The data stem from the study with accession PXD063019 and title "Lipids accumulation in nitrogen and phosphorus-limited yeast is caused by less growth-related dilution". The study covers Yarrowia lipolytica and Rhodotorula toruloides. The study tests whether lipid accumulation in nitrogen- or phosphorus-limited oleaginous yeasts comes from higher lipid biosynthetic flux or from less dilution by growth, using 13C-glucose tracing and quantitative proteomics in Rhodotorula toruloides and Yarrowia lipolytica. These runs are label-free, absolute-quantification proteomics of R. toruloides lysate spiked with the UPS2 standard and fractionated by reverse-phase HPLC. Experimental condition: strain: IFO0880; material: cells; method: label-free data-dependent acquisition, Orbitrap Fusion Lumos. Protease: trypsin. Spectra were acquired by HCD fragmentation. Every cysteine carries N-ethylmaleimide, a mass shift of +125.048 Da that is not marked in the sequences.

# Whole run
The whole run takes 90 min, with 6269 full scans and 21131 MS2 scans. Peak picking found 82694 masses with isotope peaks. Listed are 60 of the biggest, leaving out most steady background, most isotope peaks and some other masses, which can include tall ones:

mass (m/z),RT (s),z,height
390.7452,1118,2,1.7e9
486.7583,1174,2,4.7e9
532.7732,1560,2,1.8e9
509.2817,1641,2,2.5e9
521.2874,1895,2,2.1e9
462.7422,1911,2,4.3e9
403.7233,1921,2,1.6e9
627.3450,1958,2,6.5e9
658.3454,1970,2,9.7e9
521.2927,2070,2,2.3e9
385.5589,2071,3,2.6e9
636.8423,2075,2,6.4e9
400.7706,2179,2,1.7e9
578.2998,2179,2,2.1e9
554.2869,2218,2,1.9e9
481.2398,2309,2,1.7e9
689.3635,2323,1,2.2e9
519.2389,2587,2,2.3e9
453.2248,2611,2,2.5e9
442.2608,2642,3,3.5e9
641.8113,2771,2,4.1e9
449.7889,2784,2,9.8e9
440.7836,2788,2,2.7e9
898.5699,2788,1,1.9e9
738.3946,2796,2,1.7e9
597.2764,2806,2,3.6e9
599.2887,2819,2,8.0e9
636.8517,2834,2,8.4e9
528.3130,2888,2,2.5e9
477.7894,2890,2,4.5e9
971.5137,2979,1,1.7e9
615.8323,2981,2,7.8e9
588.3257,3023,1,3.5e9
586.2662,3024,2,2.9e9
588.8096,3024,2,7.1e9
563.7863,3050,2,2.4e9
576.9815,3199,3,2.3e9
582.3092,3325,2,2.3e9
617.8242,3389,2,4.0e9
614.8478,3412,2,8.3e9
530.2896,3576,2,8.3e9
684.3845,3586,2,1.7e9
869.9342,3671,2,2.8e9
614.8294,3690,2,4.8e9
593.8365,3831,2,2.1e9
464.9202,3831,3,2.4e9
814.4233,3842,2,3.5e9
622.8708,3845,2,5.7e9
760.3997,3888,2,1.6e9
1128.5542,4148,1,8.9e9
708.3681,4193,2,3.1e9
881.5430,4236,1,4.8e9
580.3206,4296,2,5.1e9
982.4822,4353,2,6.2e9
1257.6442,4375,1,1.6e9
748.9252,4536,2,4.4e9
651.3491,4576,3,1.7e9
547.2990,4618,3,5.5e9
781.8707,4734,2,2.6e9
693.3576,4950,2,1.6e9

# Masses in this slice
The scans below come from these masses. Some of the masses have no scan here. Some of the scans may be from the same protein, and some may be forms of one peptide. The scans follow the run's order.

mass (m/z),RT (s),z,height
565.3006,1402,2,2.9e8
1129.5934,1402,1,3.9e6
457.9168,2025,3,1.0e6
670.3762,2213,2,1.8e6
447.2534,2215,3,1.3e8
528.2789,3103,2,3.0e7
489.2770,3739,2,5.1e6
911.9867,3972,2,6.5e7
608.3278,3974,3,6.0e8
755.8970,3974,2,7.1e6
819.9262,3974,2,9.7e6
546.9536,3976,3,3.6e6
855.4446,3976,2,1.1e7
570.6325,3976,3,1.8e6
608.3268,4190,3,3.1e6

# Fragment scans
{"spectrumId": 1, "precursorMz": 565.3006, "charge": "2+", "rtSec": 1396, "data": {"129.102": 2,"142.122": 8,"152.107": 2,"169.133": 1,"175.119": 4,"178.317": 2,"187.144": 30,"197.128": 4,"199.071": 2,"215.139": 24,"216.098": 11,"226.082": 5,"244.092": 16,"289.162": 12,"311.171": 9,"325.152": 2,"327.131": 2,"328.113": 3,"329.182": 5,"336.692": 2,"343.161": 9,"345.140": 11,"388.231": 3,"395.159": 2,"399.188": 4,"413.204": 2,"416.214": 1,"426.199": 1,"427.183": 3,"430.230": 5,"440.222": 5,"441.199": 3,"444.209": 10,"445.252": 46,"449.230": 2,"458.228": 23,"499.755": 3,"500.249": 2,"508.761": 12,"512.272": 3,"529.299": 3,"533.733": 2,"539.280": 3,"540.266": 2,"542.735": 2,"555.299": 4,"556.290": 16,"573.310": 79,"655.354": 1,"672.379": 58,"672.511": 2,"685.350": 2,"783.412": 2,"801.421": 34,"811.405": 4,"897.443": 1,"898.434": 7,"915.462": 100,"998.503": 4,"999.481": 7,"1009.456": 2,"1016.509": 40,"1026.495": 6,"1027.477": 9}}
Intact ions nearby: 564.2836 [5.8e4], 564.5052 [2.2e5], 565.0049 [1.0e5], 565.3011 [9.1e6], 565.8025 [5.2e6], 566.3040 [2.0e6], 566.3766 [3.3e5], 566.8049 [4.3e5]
Best match: ITNEVQGVNR
Estimated confidence: very high
Not ruled out: none
From: GMP synthase [glutamine-hydrolyzing] (AAT19DRAFT_15756, A0A2T0A4T3)
Fragment matches:
m/z 175.119: y1
m/z 187.144: a2
m/z 197.128: b2-H2O
m/z 215.139: b2
m/z 216.098: TN internal
m/z 226.082: NE-H2O internal
m/z 244.092: NE internal
m/z 289.162: y2
m/z 311.171: b3-H2O
m/z 325.152: NEV-H2O internal
m/z 327.131: TNE-H2O internal
m/z 329.182: b3
m/z 336.692: y6^2
m/z 343.161: NEV internal
m/z 345.140: TNE internal
m/z 388.231: y3
m/z 430.230: a4
m/z 441.199: b4-NH3
m/z 444.209: TNEV internal
m/z 445.252: y4
m/z 449.230: y8-H2O^2
m/z 458.228: b4
m/z 499.755: y9-H2O^2
m/z 500.249: y9-NH3^2
m/z 508.761: y9^2
m/z 539.280: b5-H2O
m/z 540.266: b5-NH3
m/z 573.310: y5
m/z 655.354: y6-NH3
m/z 672.379: y6
m/z 685.350: b6
m/z 783.412: y7-H2O
m/z 801.421: y7
m/z 898.434: y8-NH3
m/z 915.462: y8
m/z 998.503: y9-H2O
m/z 999.481: y9-NH3
m/z 1016.509: y9

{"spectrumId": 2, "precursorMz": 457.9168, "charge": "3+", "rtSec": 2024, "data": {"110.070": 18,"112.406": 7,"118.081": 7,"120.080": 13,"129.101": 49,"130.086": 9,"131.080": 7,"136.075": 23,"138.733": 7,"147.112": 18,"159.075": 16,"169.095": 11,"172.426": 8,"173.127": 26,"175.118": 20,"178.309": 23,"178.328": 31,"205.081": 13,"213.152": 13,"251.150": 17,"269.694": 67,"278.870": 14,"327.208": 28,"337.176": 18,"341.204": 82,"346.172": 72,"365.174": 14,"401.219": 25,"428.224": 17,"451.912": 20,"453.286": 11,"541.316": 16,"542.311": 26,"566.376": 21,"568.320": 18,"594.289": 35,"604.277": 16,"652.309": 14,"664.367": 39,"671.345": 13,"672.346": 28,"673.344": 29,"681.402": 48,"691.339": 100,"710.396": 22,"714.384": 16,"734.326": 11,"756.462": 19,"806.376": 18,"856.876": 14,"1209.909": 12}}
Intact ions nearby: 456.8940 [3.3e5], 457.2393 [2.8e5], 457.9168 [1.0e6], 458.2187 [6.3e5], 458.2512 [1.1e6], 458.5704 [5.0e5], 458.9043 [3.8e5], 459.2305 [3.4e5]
Best match: RKPALDPTQW[+31.9898]K
Estimated confidence: high
Not ruled out: none
From: NADH-cytochrome b5 reductase (FGENESH: predicted gene_3.399, A0A0K3CBS1)
Fragment matches:
m/z 129.101: y1-H2O
m/z 130.086: y1-NH3
m/z 147.112: y1
m/z 169.095: PA internal
m/z 341.204: b6^2
m/z 346.172: y5^2
m/z 451.912: parent-H2O^3
m/z 453.286: b4
m/z 566.376: b5
m/z 594.289: y4
m/z 664.367: b6-NH3
m/z 681.402: b6
m/z 691.339: y5
m/z 806.376: y6

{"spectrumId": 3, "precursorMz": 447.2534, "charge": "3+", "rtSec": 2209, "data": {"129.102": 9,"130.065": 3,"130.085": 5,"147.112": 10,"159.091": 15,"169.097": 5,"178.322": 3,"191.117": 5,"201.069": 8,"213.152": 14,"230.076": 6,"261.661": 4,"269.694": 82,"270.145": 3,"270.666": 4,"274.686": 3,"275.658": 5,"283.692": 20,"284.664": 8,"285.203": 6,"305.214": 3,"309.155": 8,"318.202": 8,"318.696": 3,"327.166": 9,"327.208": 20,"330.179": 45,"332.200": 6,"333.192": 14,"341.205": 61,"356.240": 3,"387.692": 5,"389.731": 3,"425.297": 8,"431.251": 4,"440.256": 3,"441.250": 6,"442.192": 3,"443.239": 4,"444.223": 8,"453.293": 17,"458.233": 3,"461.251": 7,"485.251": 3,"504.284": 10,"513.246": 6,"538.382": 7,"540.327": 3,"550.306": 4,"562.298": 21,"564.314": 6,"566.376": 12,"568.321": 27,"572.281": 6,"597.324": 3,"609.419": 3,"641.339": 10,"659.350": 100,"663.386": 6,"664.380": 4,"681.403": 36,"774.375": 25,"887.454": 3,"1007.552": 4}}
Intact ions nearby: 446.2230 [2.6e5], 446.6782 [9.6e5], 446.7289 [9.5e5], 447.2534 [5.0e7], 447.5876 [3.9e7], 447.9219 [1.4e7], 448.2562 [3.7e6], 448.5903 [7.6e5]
Relative to scan 2, this peptide measures about 31.99 Da lighter. The peaks in common include scan 2's b4, b5, b6, b6^2 and y1. Moved by the same mass, divided by the ion's charge: scan 2's y4 to 562.298, y5 to 659.350, y5^2 to 330.179, y6 to 774.375.
Best match: RKPALDPTQWK
Estimated confidence: very high
Not ruled out: none
From: NADH-cytochrome b5 reductase (FGENESH: predicted gene_3.399, A0A0K3CBS1)
Fragment matches:
m/z 129.102: y1-H2O
m/z 130.085: y1-NH3
m/z 147.112: y1
m/z 159.091: immonium W
m/z 169.097: PA internal
m/z 274.686: b5-H2O^2
m/z 283.692: b5^2
m/z 285.203: b2
m/z 309.155: PTQ-H2O internal
m/z 327.166: PTQ internal
m/z 330.179: y5^2
m/z 332.200: b6-H2O^2
m/z 333.192: y2
m/z 341.205: b6^2
m/z 387.692: y6^2
m/z 389.731: b7^2
m/z 425.297: a4
m/z 431.251: b8-H2O^2
m/z 440.256: b8^2
m/z 441.250: parent-H2O^3
m/z 442.192: DPTQ internal
m/z 443.239: y3-H2O
m/z 444.223: y3-NH3
m/z 453.293: b4
m/z 461.251: y3
m/z 504.284: b9^2
m/z 513.246: PTQW internal
m/z 538.382: a5
m/z 562.298: y4
m/z 566.376: b5
m/z 597.324: b10^2
m/z 641.339: y5-H2O
m/z 659.350: y5
m/z 663.386: b6-H2O
m/z 664.380: b6-NH3
m/z 681.403: b6
m/z 774.375: y6
m/z 887.454: y7

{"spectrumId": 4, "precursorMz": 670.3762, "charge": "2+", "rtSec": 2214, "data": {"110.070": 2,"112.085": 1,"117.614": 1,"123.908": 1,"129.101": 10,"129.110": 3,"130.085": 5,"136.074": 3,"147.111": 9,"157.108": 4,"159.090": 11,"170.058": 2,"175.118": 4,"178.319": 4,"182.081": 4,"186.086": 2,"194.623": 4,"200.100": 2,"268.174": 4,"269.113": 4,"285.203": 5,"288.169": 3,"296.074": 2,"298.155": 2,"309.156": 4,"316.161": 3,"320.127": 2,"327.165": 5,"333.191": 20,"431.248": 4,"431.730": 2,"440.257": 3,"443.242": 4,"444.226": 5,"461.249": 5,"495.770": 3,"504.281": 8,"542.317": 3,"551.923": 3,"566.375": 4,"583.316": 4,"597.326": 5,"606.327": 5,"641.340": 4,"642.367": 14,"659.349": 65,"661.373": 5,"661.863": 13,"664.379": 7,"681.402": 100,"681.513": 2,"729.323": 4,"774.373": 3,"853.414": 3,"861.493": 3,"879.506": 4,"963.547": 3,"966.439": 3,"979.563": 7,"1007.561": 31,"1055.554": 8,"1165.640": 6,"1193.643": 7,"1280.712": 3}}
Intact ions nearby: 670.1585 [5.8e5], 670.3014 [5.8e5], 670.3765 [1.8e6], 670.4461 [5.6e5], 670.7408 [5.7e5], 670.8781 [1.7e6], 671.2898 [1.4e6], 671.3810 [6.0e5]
The same neutral mass as scan 3, at another charge and at about the same time. Recurring here: scan 3's b8^2, b9^2, b10^2, y1, y2, y3, y5 and y6.
Best match: RKPALDPTQWK
Estimated confidence: very high
Not ruled out: none
From: NADH-cytochrome b5 reductase (FGENESH: predicted gene_3.399, A0A0K3CBS1)
Fragment matches:
m/z 112.085: immonium R-NH3
m/z 129.101: y1-H2O
m/z 130.085: y1-NH3
m/z 147.111: y1
m/z 159.090: immonium W
m/z 268.174: b2-NH3
m/z 285.203: b2
m/z 309.156: PTQ-H2O internal
m/z 316.161: y2-NH3
m/z 327.165: PTQ internal
m/z 333.191: y2
m/z 431.248: b8-H2O^2
m/z 440.257: b8^2
m/z 443.242: y3-H2O
m/z 444.226: y7^2
m/z 461.249: y3
m/z 495.770: b9-NH3^2
m/z 504.281: b9^2
m/z 566.375: b5
m/z 583.316: y10-H2O^2
m/z 597.326: b10^2
m/z 641.340: y5-H2O
m/z 659.349: y5
m/z 661.373: parent-H2O^2
m/z 661.863: parent-NH3^2
m/z 664.379: b6-NH3
m/z 681.402: b6
m/z 774.373: y6
m/z 861.493: b8-H2O
m/z 879.506: b8
m/z 979.563: a9
m/z 1007.561: b9
m/z 1055.554: y9
m/z 1165.640: y10-H2O
m/z 1193.643: b10

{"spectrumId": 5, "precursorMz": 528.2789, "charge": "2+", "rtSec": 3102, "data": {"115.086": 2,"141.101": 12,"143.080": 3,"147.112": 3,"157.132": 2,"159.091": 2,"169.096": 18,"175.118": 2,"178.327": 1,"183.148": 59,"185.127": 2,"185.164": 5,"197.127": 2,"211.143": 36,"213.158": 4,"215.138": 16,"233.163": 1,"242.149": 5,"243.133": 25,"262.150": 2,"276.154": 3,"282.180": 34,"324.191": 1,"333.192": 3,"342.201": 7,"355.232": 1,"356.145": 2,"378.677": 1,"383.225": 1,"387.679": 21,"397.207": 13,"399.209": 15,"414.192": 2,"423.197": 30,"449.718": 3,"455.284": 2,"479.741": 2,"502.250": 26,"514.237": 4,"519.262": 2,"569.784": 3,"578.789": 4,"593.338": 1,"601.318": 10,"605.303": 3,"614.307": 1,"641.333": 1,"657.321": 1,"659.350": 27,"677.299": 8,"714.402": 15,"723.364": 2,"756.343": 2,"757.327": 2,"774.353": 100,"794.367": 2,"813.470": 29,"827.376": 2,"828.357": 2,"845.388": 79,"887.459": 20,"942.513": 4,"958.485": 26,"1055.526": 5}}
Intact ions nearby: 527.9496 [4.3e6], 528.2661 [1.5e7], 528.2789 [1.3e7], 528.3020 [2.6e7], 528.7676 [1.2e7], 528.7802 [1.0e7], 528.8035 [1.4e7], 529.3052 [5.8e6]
Relative to scan 4, the neutral mass is about 284.19 Da lighter. The peaks in common include scan 4's y1, y2 and y5. Shifted by that mass: scan 4's b5 to 282.180 (b3 here), b6 to 397.207 (b4 here), b9 to 723.364 (b7 here).
Best match: PALDPTQWK
Estimated confidence: very high
Not ruled out: none
From: NADH-cytochrome b5 reductase (FGENESH: predicted gene_3.399, A0A0K3CBS1)
Fragment matches:
m/z 141.101: a2
m/z 147.112: y1
m/z 159.091: immonium W
m/z 169.096: b2
m/z 282.180: b3
m/z 333.192: y2
m/z 397.207: b4
m/z 641.333: y5-H2O
m/z 659.350: y5
m/z 723.364: b7
m/z 887.459: y7
m/z 958.485: y8

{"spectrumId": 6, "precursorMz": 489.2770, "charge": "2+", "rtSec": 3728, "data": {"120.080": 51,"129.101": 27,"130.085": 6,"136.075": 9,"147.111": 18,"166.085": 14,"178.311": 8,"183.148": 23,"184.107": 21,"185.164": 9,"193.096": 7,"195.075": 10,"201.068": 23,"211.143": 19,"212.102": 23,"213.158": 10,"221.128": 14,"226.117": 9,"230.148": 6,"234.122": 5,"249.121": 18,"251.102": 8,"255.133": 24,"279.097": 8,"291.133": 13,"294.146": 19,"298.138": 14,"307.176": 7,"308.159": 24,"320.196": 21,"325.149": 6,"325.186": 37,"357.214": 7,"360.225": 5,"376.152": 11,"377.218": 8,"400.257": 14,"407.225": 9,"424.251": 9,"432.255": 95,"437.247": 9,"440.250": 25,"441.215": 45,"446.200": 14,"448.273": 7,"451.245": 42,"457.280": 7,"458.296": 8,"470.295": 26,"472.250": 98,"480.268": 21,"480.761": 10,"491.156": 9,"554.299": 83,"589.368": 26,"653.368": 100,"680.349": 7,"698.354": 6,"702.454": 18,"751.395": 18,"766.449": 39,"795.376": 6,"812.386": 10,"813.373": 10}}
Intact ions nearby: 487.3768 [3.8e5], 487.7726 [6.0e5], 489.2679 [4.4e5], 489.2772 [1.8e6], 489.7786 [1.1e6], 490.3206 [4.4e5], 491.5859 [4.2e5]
Best match: NPLVLFM[+15.9949]K
Estimated confidence: very high
Not ruled out: none
From: Monothiol glutaredoxin-5, mitochondrial (RHTO0S_01e17348g, A0A061ALL5)
Fragment matches:
m/z 120.080: immonium F
m/z 129.101: y1-H2O
m/z 130.085: y1-NH3
m/z 147.111: y1
m/z 183.148: PL-CO internal
m/z 184.107: a2
m/z 185.164: LV-CO internal
m/z 195.075: b2-NH3
m/z 211.143: PL internal
m/z 212.102: b2
m/z 213.158: LV internal
m/z 230.148: y2-CH4SO
m/z 294.146: y2
m/z 307.176: b3-H2O
m/z 308.159: b3-NH3
m/z 325.186: b3
m/z 360.225: VLF internal
m/z 377.218: y3-CH4SO
m/z 400.257: y7-CH4SO^2
m/z 407.225: b4-NH3
m/z 424.251: b4
m/z 432.255: y7^2
m/z 441.215: y3
m/z 457.280: parent-CH4SO^2
m/z 480.268: parent-H2O^2
m/z 480.761: parent-NH3^2
m/z 554.299: y4
m/z 589.368: y5-CH4SO
m/z 653.368: y5
m/z 702.454: y6-CH4SO
m/z 766.449: y6

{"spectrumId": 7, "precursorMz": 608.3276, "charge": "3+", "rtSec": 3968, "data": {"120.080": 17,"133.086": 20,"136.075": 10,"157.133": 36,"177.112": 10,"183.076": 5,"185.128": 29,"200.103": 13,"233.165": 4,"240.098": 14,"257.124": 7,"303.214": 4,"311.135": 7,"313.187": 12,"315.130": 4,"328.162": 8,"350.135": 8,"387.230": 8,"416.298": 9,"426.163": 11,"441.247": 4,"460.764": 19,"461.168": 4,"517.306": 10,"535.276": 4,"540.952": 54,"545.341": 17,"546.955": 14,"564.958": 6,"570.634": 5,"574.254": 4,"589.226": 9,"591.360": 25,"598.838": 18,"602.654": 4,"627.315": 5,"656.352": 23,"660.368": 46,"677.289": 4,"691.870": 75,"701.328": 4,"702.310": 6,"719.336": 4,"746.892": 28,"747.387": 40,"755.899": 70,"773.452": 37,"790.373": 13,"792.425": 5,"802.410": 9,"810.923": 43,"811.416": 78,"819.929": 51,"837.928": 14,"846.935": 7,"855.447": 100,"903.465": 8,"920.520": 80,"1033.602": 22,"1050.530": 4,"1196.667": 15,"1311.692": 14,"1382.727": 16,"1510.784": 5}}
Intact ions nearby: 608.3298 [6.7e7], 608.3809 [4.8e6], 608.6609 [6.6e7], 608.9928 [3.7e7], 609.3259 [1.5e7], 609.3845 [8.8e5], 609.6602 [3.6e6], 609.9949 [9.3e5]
Best match: IAQQADYIFIDEIRK
Estimated confidence: very high
Not ruled out: none
From: GMP synthase [glutamine-hydrolyzing] (AAT19DRAFT_15756, A0A2T0A4T3)
Fragment matches:
m/z 120.080: immonium F
m/z 136.075: immonium Y
m/z 157.133: a2
m/z 185.128: b2
m/z 200.103: AQ internal
m/z 257.124: QQ internal
m/z 303.214: y2
m/z 313.187: b3
m/z 315.130: QAD internal
m/z 328.162: AQQ internal
m/z 350.135: ADY internal
m/z 387.230: y6^2
m/z 416.298: y3
m/z 441.247: b4
m/z 460.764: y7^2
m/z 517.306: y8^2
m/z 545.341: y4
m/z 546.955: y13^3
m/z 570.634: y14^3
m/z 598.838: y9^2
m/z 602.654: parent-NH3^3
m/z 627.315: b6
m/z 656.352: y10^2
m/z 660.368: y5
m/z 691.870: y11^2
m/z 746.892: y12-H2O^2
m/z 747.387: y12-NH3^2
m/z 755.899: y12^2
m/z 773.452: y6
m/z 790.373: b7
m/z 810.923: y13-H2O^2
m/z 811.416: y13-NH3^2
m/z 819.929: y13^2
m/z 846.935: y14-NH3^2
m/z 855.447: y14^2
m/z 903.465: b8
m/z 920.520: y7
m/z 1033.602: y8
m/z 1050.530: b9
m/z 1196.667: y9
m/z 1311.692: y10
m/z 1382.727: y11
m/z 1510.784: y12

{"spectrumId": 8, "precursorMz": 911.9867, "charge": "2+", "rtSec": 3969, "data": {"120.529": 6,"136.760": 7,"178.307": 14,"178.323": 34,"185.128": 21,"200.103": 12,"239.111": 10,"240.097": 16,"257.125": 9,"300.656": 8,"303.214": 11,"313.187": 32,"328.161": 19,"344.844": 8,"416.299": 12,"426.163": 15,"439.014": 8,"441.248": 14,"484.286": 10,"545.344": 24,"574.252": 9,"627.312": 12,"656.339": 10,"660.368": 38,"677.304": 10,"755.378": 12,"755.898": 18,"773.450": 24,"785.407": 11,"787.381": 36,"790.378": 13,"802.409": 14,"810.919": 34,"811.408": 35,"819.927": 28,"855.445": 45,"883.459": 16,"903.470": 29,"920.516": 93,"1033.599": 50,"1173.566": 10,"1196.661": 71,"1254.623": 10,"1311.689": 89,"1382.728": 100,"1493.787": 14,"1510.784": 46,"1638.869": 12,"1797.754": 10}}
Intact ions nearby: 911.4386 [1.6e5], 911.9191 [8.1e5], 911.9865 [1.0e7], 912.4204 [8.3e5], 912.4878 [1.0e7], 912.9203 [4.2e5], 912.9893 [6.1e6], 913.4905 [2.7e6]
The same neutral mass as scan 7, at another charge and at about the same time. Recurring here: that scan's y9, y10, y10^2, y11, y12, y12^2, y13^2 and y14^2.
Best match: IAQQADYIFIDEIRK
Estimated confidence: very high
Not ruled out: none
From: GMP synthase [glutamine-hydrolyzing] (AAT19DRAFT_15756, A0A2T0A4T3)
Fragment matches:
m/z 185.128: b2
m/z 200.103: AQ internal
m/z 257.125: QQ internal
m/z 303.214: y2
m/z 313.187: b3
m/z 328.161: AQQ internal
m/z 416.299: y3
m/z 441.248: b4
m/z 545.344: y4
m/z 627.312: b6
m/z 656.339: y10^2
m/z 660.368: y5
m/z 755.898: y12^2
m/z 773.450: y6
m/z 790.378: b7
m/z 810.919: y13-H2O^2
m/z 811.408: y13-NH3^2
m/z 819.927: y13^2
m/z 855.445: y14^2
m/z 903.470: b8
m/z 920.516: y7
m/z 1033.599: y8
m/z 1196.661: y9
m/z 1311.689: y10
m/z 1382.728: y11
m/z 1493.787: y12-NH3
m/z 1510.784: y12
m/z 1638.869: y13

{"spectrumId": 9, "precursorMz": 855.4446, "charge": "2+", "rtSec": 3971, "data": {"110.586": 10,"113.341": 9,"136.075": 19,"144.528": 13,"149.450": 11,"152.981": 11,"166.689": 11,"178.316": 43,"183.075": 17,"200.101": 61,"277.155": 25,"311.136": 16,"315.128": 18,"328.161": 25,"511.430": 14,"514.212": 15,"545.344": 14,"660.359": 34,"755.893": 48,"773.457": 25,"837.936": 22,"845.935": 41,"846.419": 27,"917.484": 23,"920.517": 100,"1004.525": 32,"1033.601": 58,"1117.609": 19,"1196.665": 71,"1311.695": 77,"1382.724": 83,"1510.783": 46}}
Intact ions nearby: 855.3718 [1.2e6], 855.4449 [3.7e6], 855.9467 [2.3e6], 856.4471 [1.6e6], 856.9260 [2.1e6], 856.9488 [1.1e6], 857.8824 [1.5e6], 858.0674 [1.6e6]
Relative to scan 8, the neutral mass is about 113.08 Da lighter. Recurring here: scan 8's y6, y7, y8, y9, y10, y11, y12 and y12^2. Moved by the same mass: scan 8's b3 to 200.101 (b2 here), b4 to 328.161 (b3 here).
Best match: AQQADYIFIDEIRK
Estimated confidence: very high
Not ruled out: none
From: GMP synthase [glutamine-hydrolyzing] (AAT19DRAFT_15756, A0A2T0A4T3)
Fragment matches:
m/z 136.075: immonium Y
m/z 183.075: b2-NH3
m/z 200.101: b2
m/z 277.155: YI internal
m/z 311.136: b3-NH3
m/z 315.128: QAD internal
m/z 328.161: b3
m/z 545.344: y4
m/z 660.359: y5
m/z 755.893: y12^2
m/z 773.457: y6
m/z 920.517: y7
m/z 1033.601: y8
m/z 1196.665: y9
m/z 1311.695: y10
m/z 1382.724: y11
m/z 1510.783: y12

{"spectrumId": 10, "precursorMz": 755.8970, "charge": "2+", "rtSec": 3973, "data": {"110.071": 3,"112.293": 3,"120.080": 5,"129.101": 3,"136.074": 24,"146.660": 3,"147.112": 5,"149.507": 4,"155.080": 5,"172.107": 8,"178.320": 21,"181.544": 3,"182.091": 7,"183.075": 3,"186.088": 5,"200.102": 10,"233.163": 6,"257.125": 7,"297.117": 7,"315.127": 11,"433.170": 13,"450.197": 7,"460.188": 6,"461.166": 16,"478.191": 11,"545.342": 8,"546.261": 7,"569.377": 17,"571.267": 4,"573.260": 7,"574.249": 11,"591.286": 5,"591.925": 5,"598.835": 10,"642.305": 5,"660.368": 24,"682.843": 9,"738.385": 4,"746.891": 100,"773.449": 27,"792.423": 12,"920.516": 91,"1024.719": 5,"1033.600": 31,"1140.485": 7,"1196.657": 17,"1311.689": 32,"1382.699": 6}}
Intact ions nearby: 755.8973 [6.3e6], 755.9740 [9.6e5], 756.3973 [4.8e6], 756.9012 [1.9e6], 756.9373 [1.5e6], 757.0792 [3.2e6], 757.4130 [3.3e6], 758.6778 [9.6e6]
Against scan 9, this peptide measures about 199.10 Da lighter. The two peak together, so the shorter may have broken off the longer in the ion source. Shared peaks include scan 9's y4, y5, y6, y7, y8, y9 and y10.
Best match: QADYIFIDEIRK
Estimated confidence: very high
Not ruled out: none
From: GMP synthase [glutamine-hydrolyzing] (AAT19DRAFT_15756, A0A2T0A4T3)
Fragment matches:
m/z 120.080: immonium F
m/z 129.101: y1-H2O
m/z 136.074: immonium Y
m/z 147.112: y1
m/z 172.107: a2
m/z 182.091: b2-H2O
m/z 183.075: b2-NH3
m/z 200.102: b2
m/z 297.117: b3-H2O
m/z 315.127: b3
m/z 450.197: a4
m/z 461.166: b4-NH3
m/z 478.191: b4
m/z 545.342: y4
m/z 573.260: b5-H2O
m/z 574.249: b5-NH3
m/z 598.835: y9^2
m/z 660.368: y5
m/z 682.843: b11^2
m/z 746.891: parent-H2O^2
m/z 773.449: y6
m/z 920.516: y7
m/z 1033.600: y8
m/z 1196.657: y9
m/z 1311.689: y10

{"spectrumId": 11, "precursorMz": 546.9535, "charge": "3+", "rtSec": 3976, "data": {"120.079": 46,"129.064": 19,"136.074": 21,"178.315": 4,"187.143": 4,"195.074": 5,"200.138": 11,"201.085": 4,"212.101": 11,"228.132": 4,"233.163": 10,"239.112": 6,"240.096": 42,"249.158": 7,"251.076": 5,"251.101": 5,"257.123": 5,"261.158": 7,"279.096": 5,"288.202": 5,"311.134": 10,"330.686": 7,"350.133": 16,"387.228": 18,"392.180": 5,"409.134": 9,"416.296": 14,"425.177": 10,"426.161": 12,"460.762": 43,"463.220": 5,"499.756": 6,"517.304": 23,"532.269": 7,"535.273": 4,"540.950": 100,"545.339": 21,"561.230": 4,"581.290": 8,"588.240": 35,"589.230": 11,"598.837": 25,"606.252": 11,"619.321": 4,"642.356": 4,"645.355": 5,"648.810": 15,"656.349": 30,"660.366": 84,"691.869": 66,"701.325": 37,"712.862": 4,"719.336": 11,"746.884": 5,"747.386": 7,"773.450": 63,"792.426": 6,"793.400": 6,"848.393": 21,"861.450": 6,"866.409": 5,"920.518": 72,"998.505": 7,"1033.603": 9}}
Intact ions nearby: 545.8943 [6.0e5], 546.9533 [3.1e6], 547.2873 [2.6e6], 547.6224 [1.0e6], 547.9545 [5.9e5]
Against scan 9, the neutral mass is about 71.04 Da lighter. The two peak together, so the shorter may have broken off the longer in the ion source. The peaks in common include scan 9's y4, y5, y6, y7 and y8. Shifted by that mass: that scan's b3 to 257.123 (b2 here).
Best match: QQADYIFIDEIRK
Estimated confidence: very high
Not ruled out: none
From: GMP synthase [glutamine-hydrolyzing] (AAT19DRAFT_15756, A0A2T0A4T3)
Fragment matches:
m/z 120.079: immonium F
m/z 136.074: immonium Y
m/z 200.138: y3-NH3^2
m/z 233.163: IF-CO internal
m/z 239.112: b2-H2O
m/z 240.096: b2-NH3
m/z 251.101: DY-CO internal
m/z 257.123: b2
m/z 261.158: IF internal
m/z 279.096: DY internal
m/z 311.134: b3-NH3
m/z 330.686: y5^2
m/z 350.133: ADY internal
m/z 387.228: y6^2
m/z 392.180: DYI internal
m/z 416.296: y3
m/z 425.177: b4-H2O
m/z 426.161: b4-NH3
m/z 460.762: y7^2
m/z 463.220: ADYI internal
m/z 517.304: y8^2
m/z 540.950: parent-H2O^3
m/z 545.339: y4
m/z 588.240: b5-H2O
m/z 589.230: b5-NH3
m/z 598.837: y9^2
m/z 606.252: b5
m/z 642.356: y5-H2O
m/z 656.349: y10^2
m/z 660.366: y5
m/z 691.869: y11^2
m/z 701.325: b6-H2O
m/z 719.336: b6
m/z 747.386: y12-NH3^2
m/z 773.450: y6
m/z 848.393: b7-H2O
m/z 866.409: b7
m/z 920.518: y7
m/z 1033.603: y8

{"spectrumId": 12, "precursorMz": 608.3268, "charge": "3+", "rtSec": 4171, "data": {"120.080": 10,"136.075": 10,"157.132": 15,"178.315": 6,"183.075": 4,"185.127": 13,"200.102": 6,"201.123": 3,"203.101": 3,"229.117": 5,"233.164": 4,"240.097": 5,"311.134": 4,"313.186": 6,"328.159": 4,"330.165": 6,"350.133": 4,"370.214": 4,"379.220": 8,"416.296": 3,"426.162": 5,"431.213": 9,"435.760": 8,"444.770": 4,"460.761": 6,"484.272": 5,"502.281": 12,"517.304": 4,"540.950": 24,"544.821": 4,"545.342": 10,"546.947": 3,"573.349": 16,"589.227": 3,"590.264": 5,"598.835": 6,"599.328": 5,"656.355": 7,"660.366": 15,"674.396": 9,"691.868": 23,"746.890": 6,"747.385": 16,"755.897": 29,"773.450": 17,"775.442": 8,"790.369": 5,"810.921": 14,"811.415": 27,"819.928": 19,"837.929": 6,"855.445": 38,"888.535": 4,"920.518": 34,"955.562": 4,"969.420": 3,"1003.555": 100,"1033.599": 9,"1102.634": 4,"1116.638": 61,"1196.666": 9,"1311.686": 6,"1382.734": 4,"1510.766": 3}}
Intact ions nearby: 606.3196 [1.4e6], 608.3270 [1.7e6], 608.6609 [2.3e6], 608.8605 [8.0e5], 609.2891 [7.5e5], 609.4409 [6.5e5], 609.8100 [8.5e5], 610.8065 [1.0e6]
The same neutral mass as scan 8, at another charge, but 3 min later. The peaks in common include that scan's y8, y9, y10, y10^2, y11, y12^2, y13^2 and y14^2.
Best match: IAQQADYIFIDEIRK
Estimated confidence: very high
Not ruled out: none
From: GMP synthase [glutamine-hydrolyzing] (AAT19DRAFT_15756, A0A2T0A4T3)
Fragment matches:
m/z 120.080: immonium F
m/z 136.075: immonium Y
m/z 157.132: a2
m/z 185.127: b2
m/z 200.102: AQ internal
m/z 201.123: ID-CO internal
m/z 229.117: ID internal
m/z 313.186: b3
m/z 328.159: AQQ internal
m/z 350.133: ADY internal
m/z 416.296: y3
m/z 460.761: y7^2
m/z 517.304: y8^2
m/z 545.342: y4
m/z 598.835: y9^2
m/z 656.355: y10^2
m/z 660.366: y5
m/z 691.868: y11^2
m/z 746.890: y12-H2O^2
m/z 747.385: y12-NH3^2
m/z 755.897: y12^2
m/z 773.450: y6
m/z 790.369: b7
m/z 810.921: y13-H2O^2
m/z 811.415: y13-NH3^2
m/z 819.928: y13^2
m/z 855.445: y14^2
m/z 920.518: y7
m/z 1033.599: y8
m/z 1196.666: y9
m/z 1311.686: y10
m/z 1382.734: y11

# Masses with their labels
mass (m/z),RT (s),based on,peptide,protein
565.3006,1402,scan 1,ITNEVQGVNR,GMP synthase [glutamine-hydrolyzing] (A0A2T0A4T3)
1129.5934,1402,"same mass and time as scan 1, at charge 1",ITNEVQGVNR,GMP synthase [glutamine-hydrolyzing] (A0A2T0A4T3)
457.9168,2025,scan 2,RKPALDPTQW[+31.9898]K,NADH-cytochrome b5 reductase (A0A0K3CBS1)
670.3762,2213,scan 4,RKPALDPTQWK,NADH-cytochrome b5 reductase (A0A0K3CBS1)
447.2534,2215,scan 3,RKPALDPTQWK,NADH-cytochrome b5 reductase (A0A0K3CBS1)
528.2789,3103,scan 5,PALDPTQWK,NADH-cytochrome b5 reductase (A0A0K3CBS1)
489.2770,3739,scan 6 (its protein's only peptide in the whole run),NPLVLFM[+15.9949]K,"Monothiol glutaredoxin-5, mitochondrial (A0A061ALL5) (rests on one peptide)"
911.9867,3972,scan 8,IAQQADYIFIDEIRK,GMP synthase [glutamine-hydrolyzing] (A0A2T0A4T3)
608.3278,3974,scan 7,IAQQADYIFIDEIRK,GMP synthase [glutamine-hydrolyzing] (A0A2T0A4T3)
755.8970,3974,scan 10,QADYIFIDEIRK,GMP synthase [glutamine-hydrolyzing] (A0A2T0A4T3)
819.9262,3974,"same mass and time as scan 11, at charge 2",QQADYIFIDEIRK,GMP synthase [glutamine-hydrolyzing] (A0A2T0A4T3)
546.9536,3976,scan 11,QQADYIFIDEIRK,GMP synthase [glutamine-hydrolyzing] (A0A2T0A4T3)
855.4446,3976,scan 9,AQQADYIFIDEIRK,GMP synthase [glutamine-hydrolyzing] (A0A2T0A4T3)
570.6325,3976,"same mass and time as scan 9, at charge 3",AQQADYIFIDEIRK,GMP synthase [glutamine-hydrolyzing] (A0A2T0A4T3)
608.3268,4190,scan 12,IAQQADYIFIDEIRK,GMP synthase [glutamine-hydrolyzing] (A0A2T0A4T3)

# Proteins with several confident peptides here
- Scans 1, 7, 8, 9, 10, 11 and 12: 5 peptides of GMP synthase [glutamine-hydrolyzing] (AAT19DRAFT_15756, A0A2T0A4T3). These scans cover residues 457-471 and 534-543 of its 559 residues.
- Scans 2, 3, 4 and 5: 2 peptides of NADH-cytochrome b5 reductase (FGENESH: predicted gene_3.399, A0A0K3CBS1). These scans cover residues 58-68 of its 307 residues.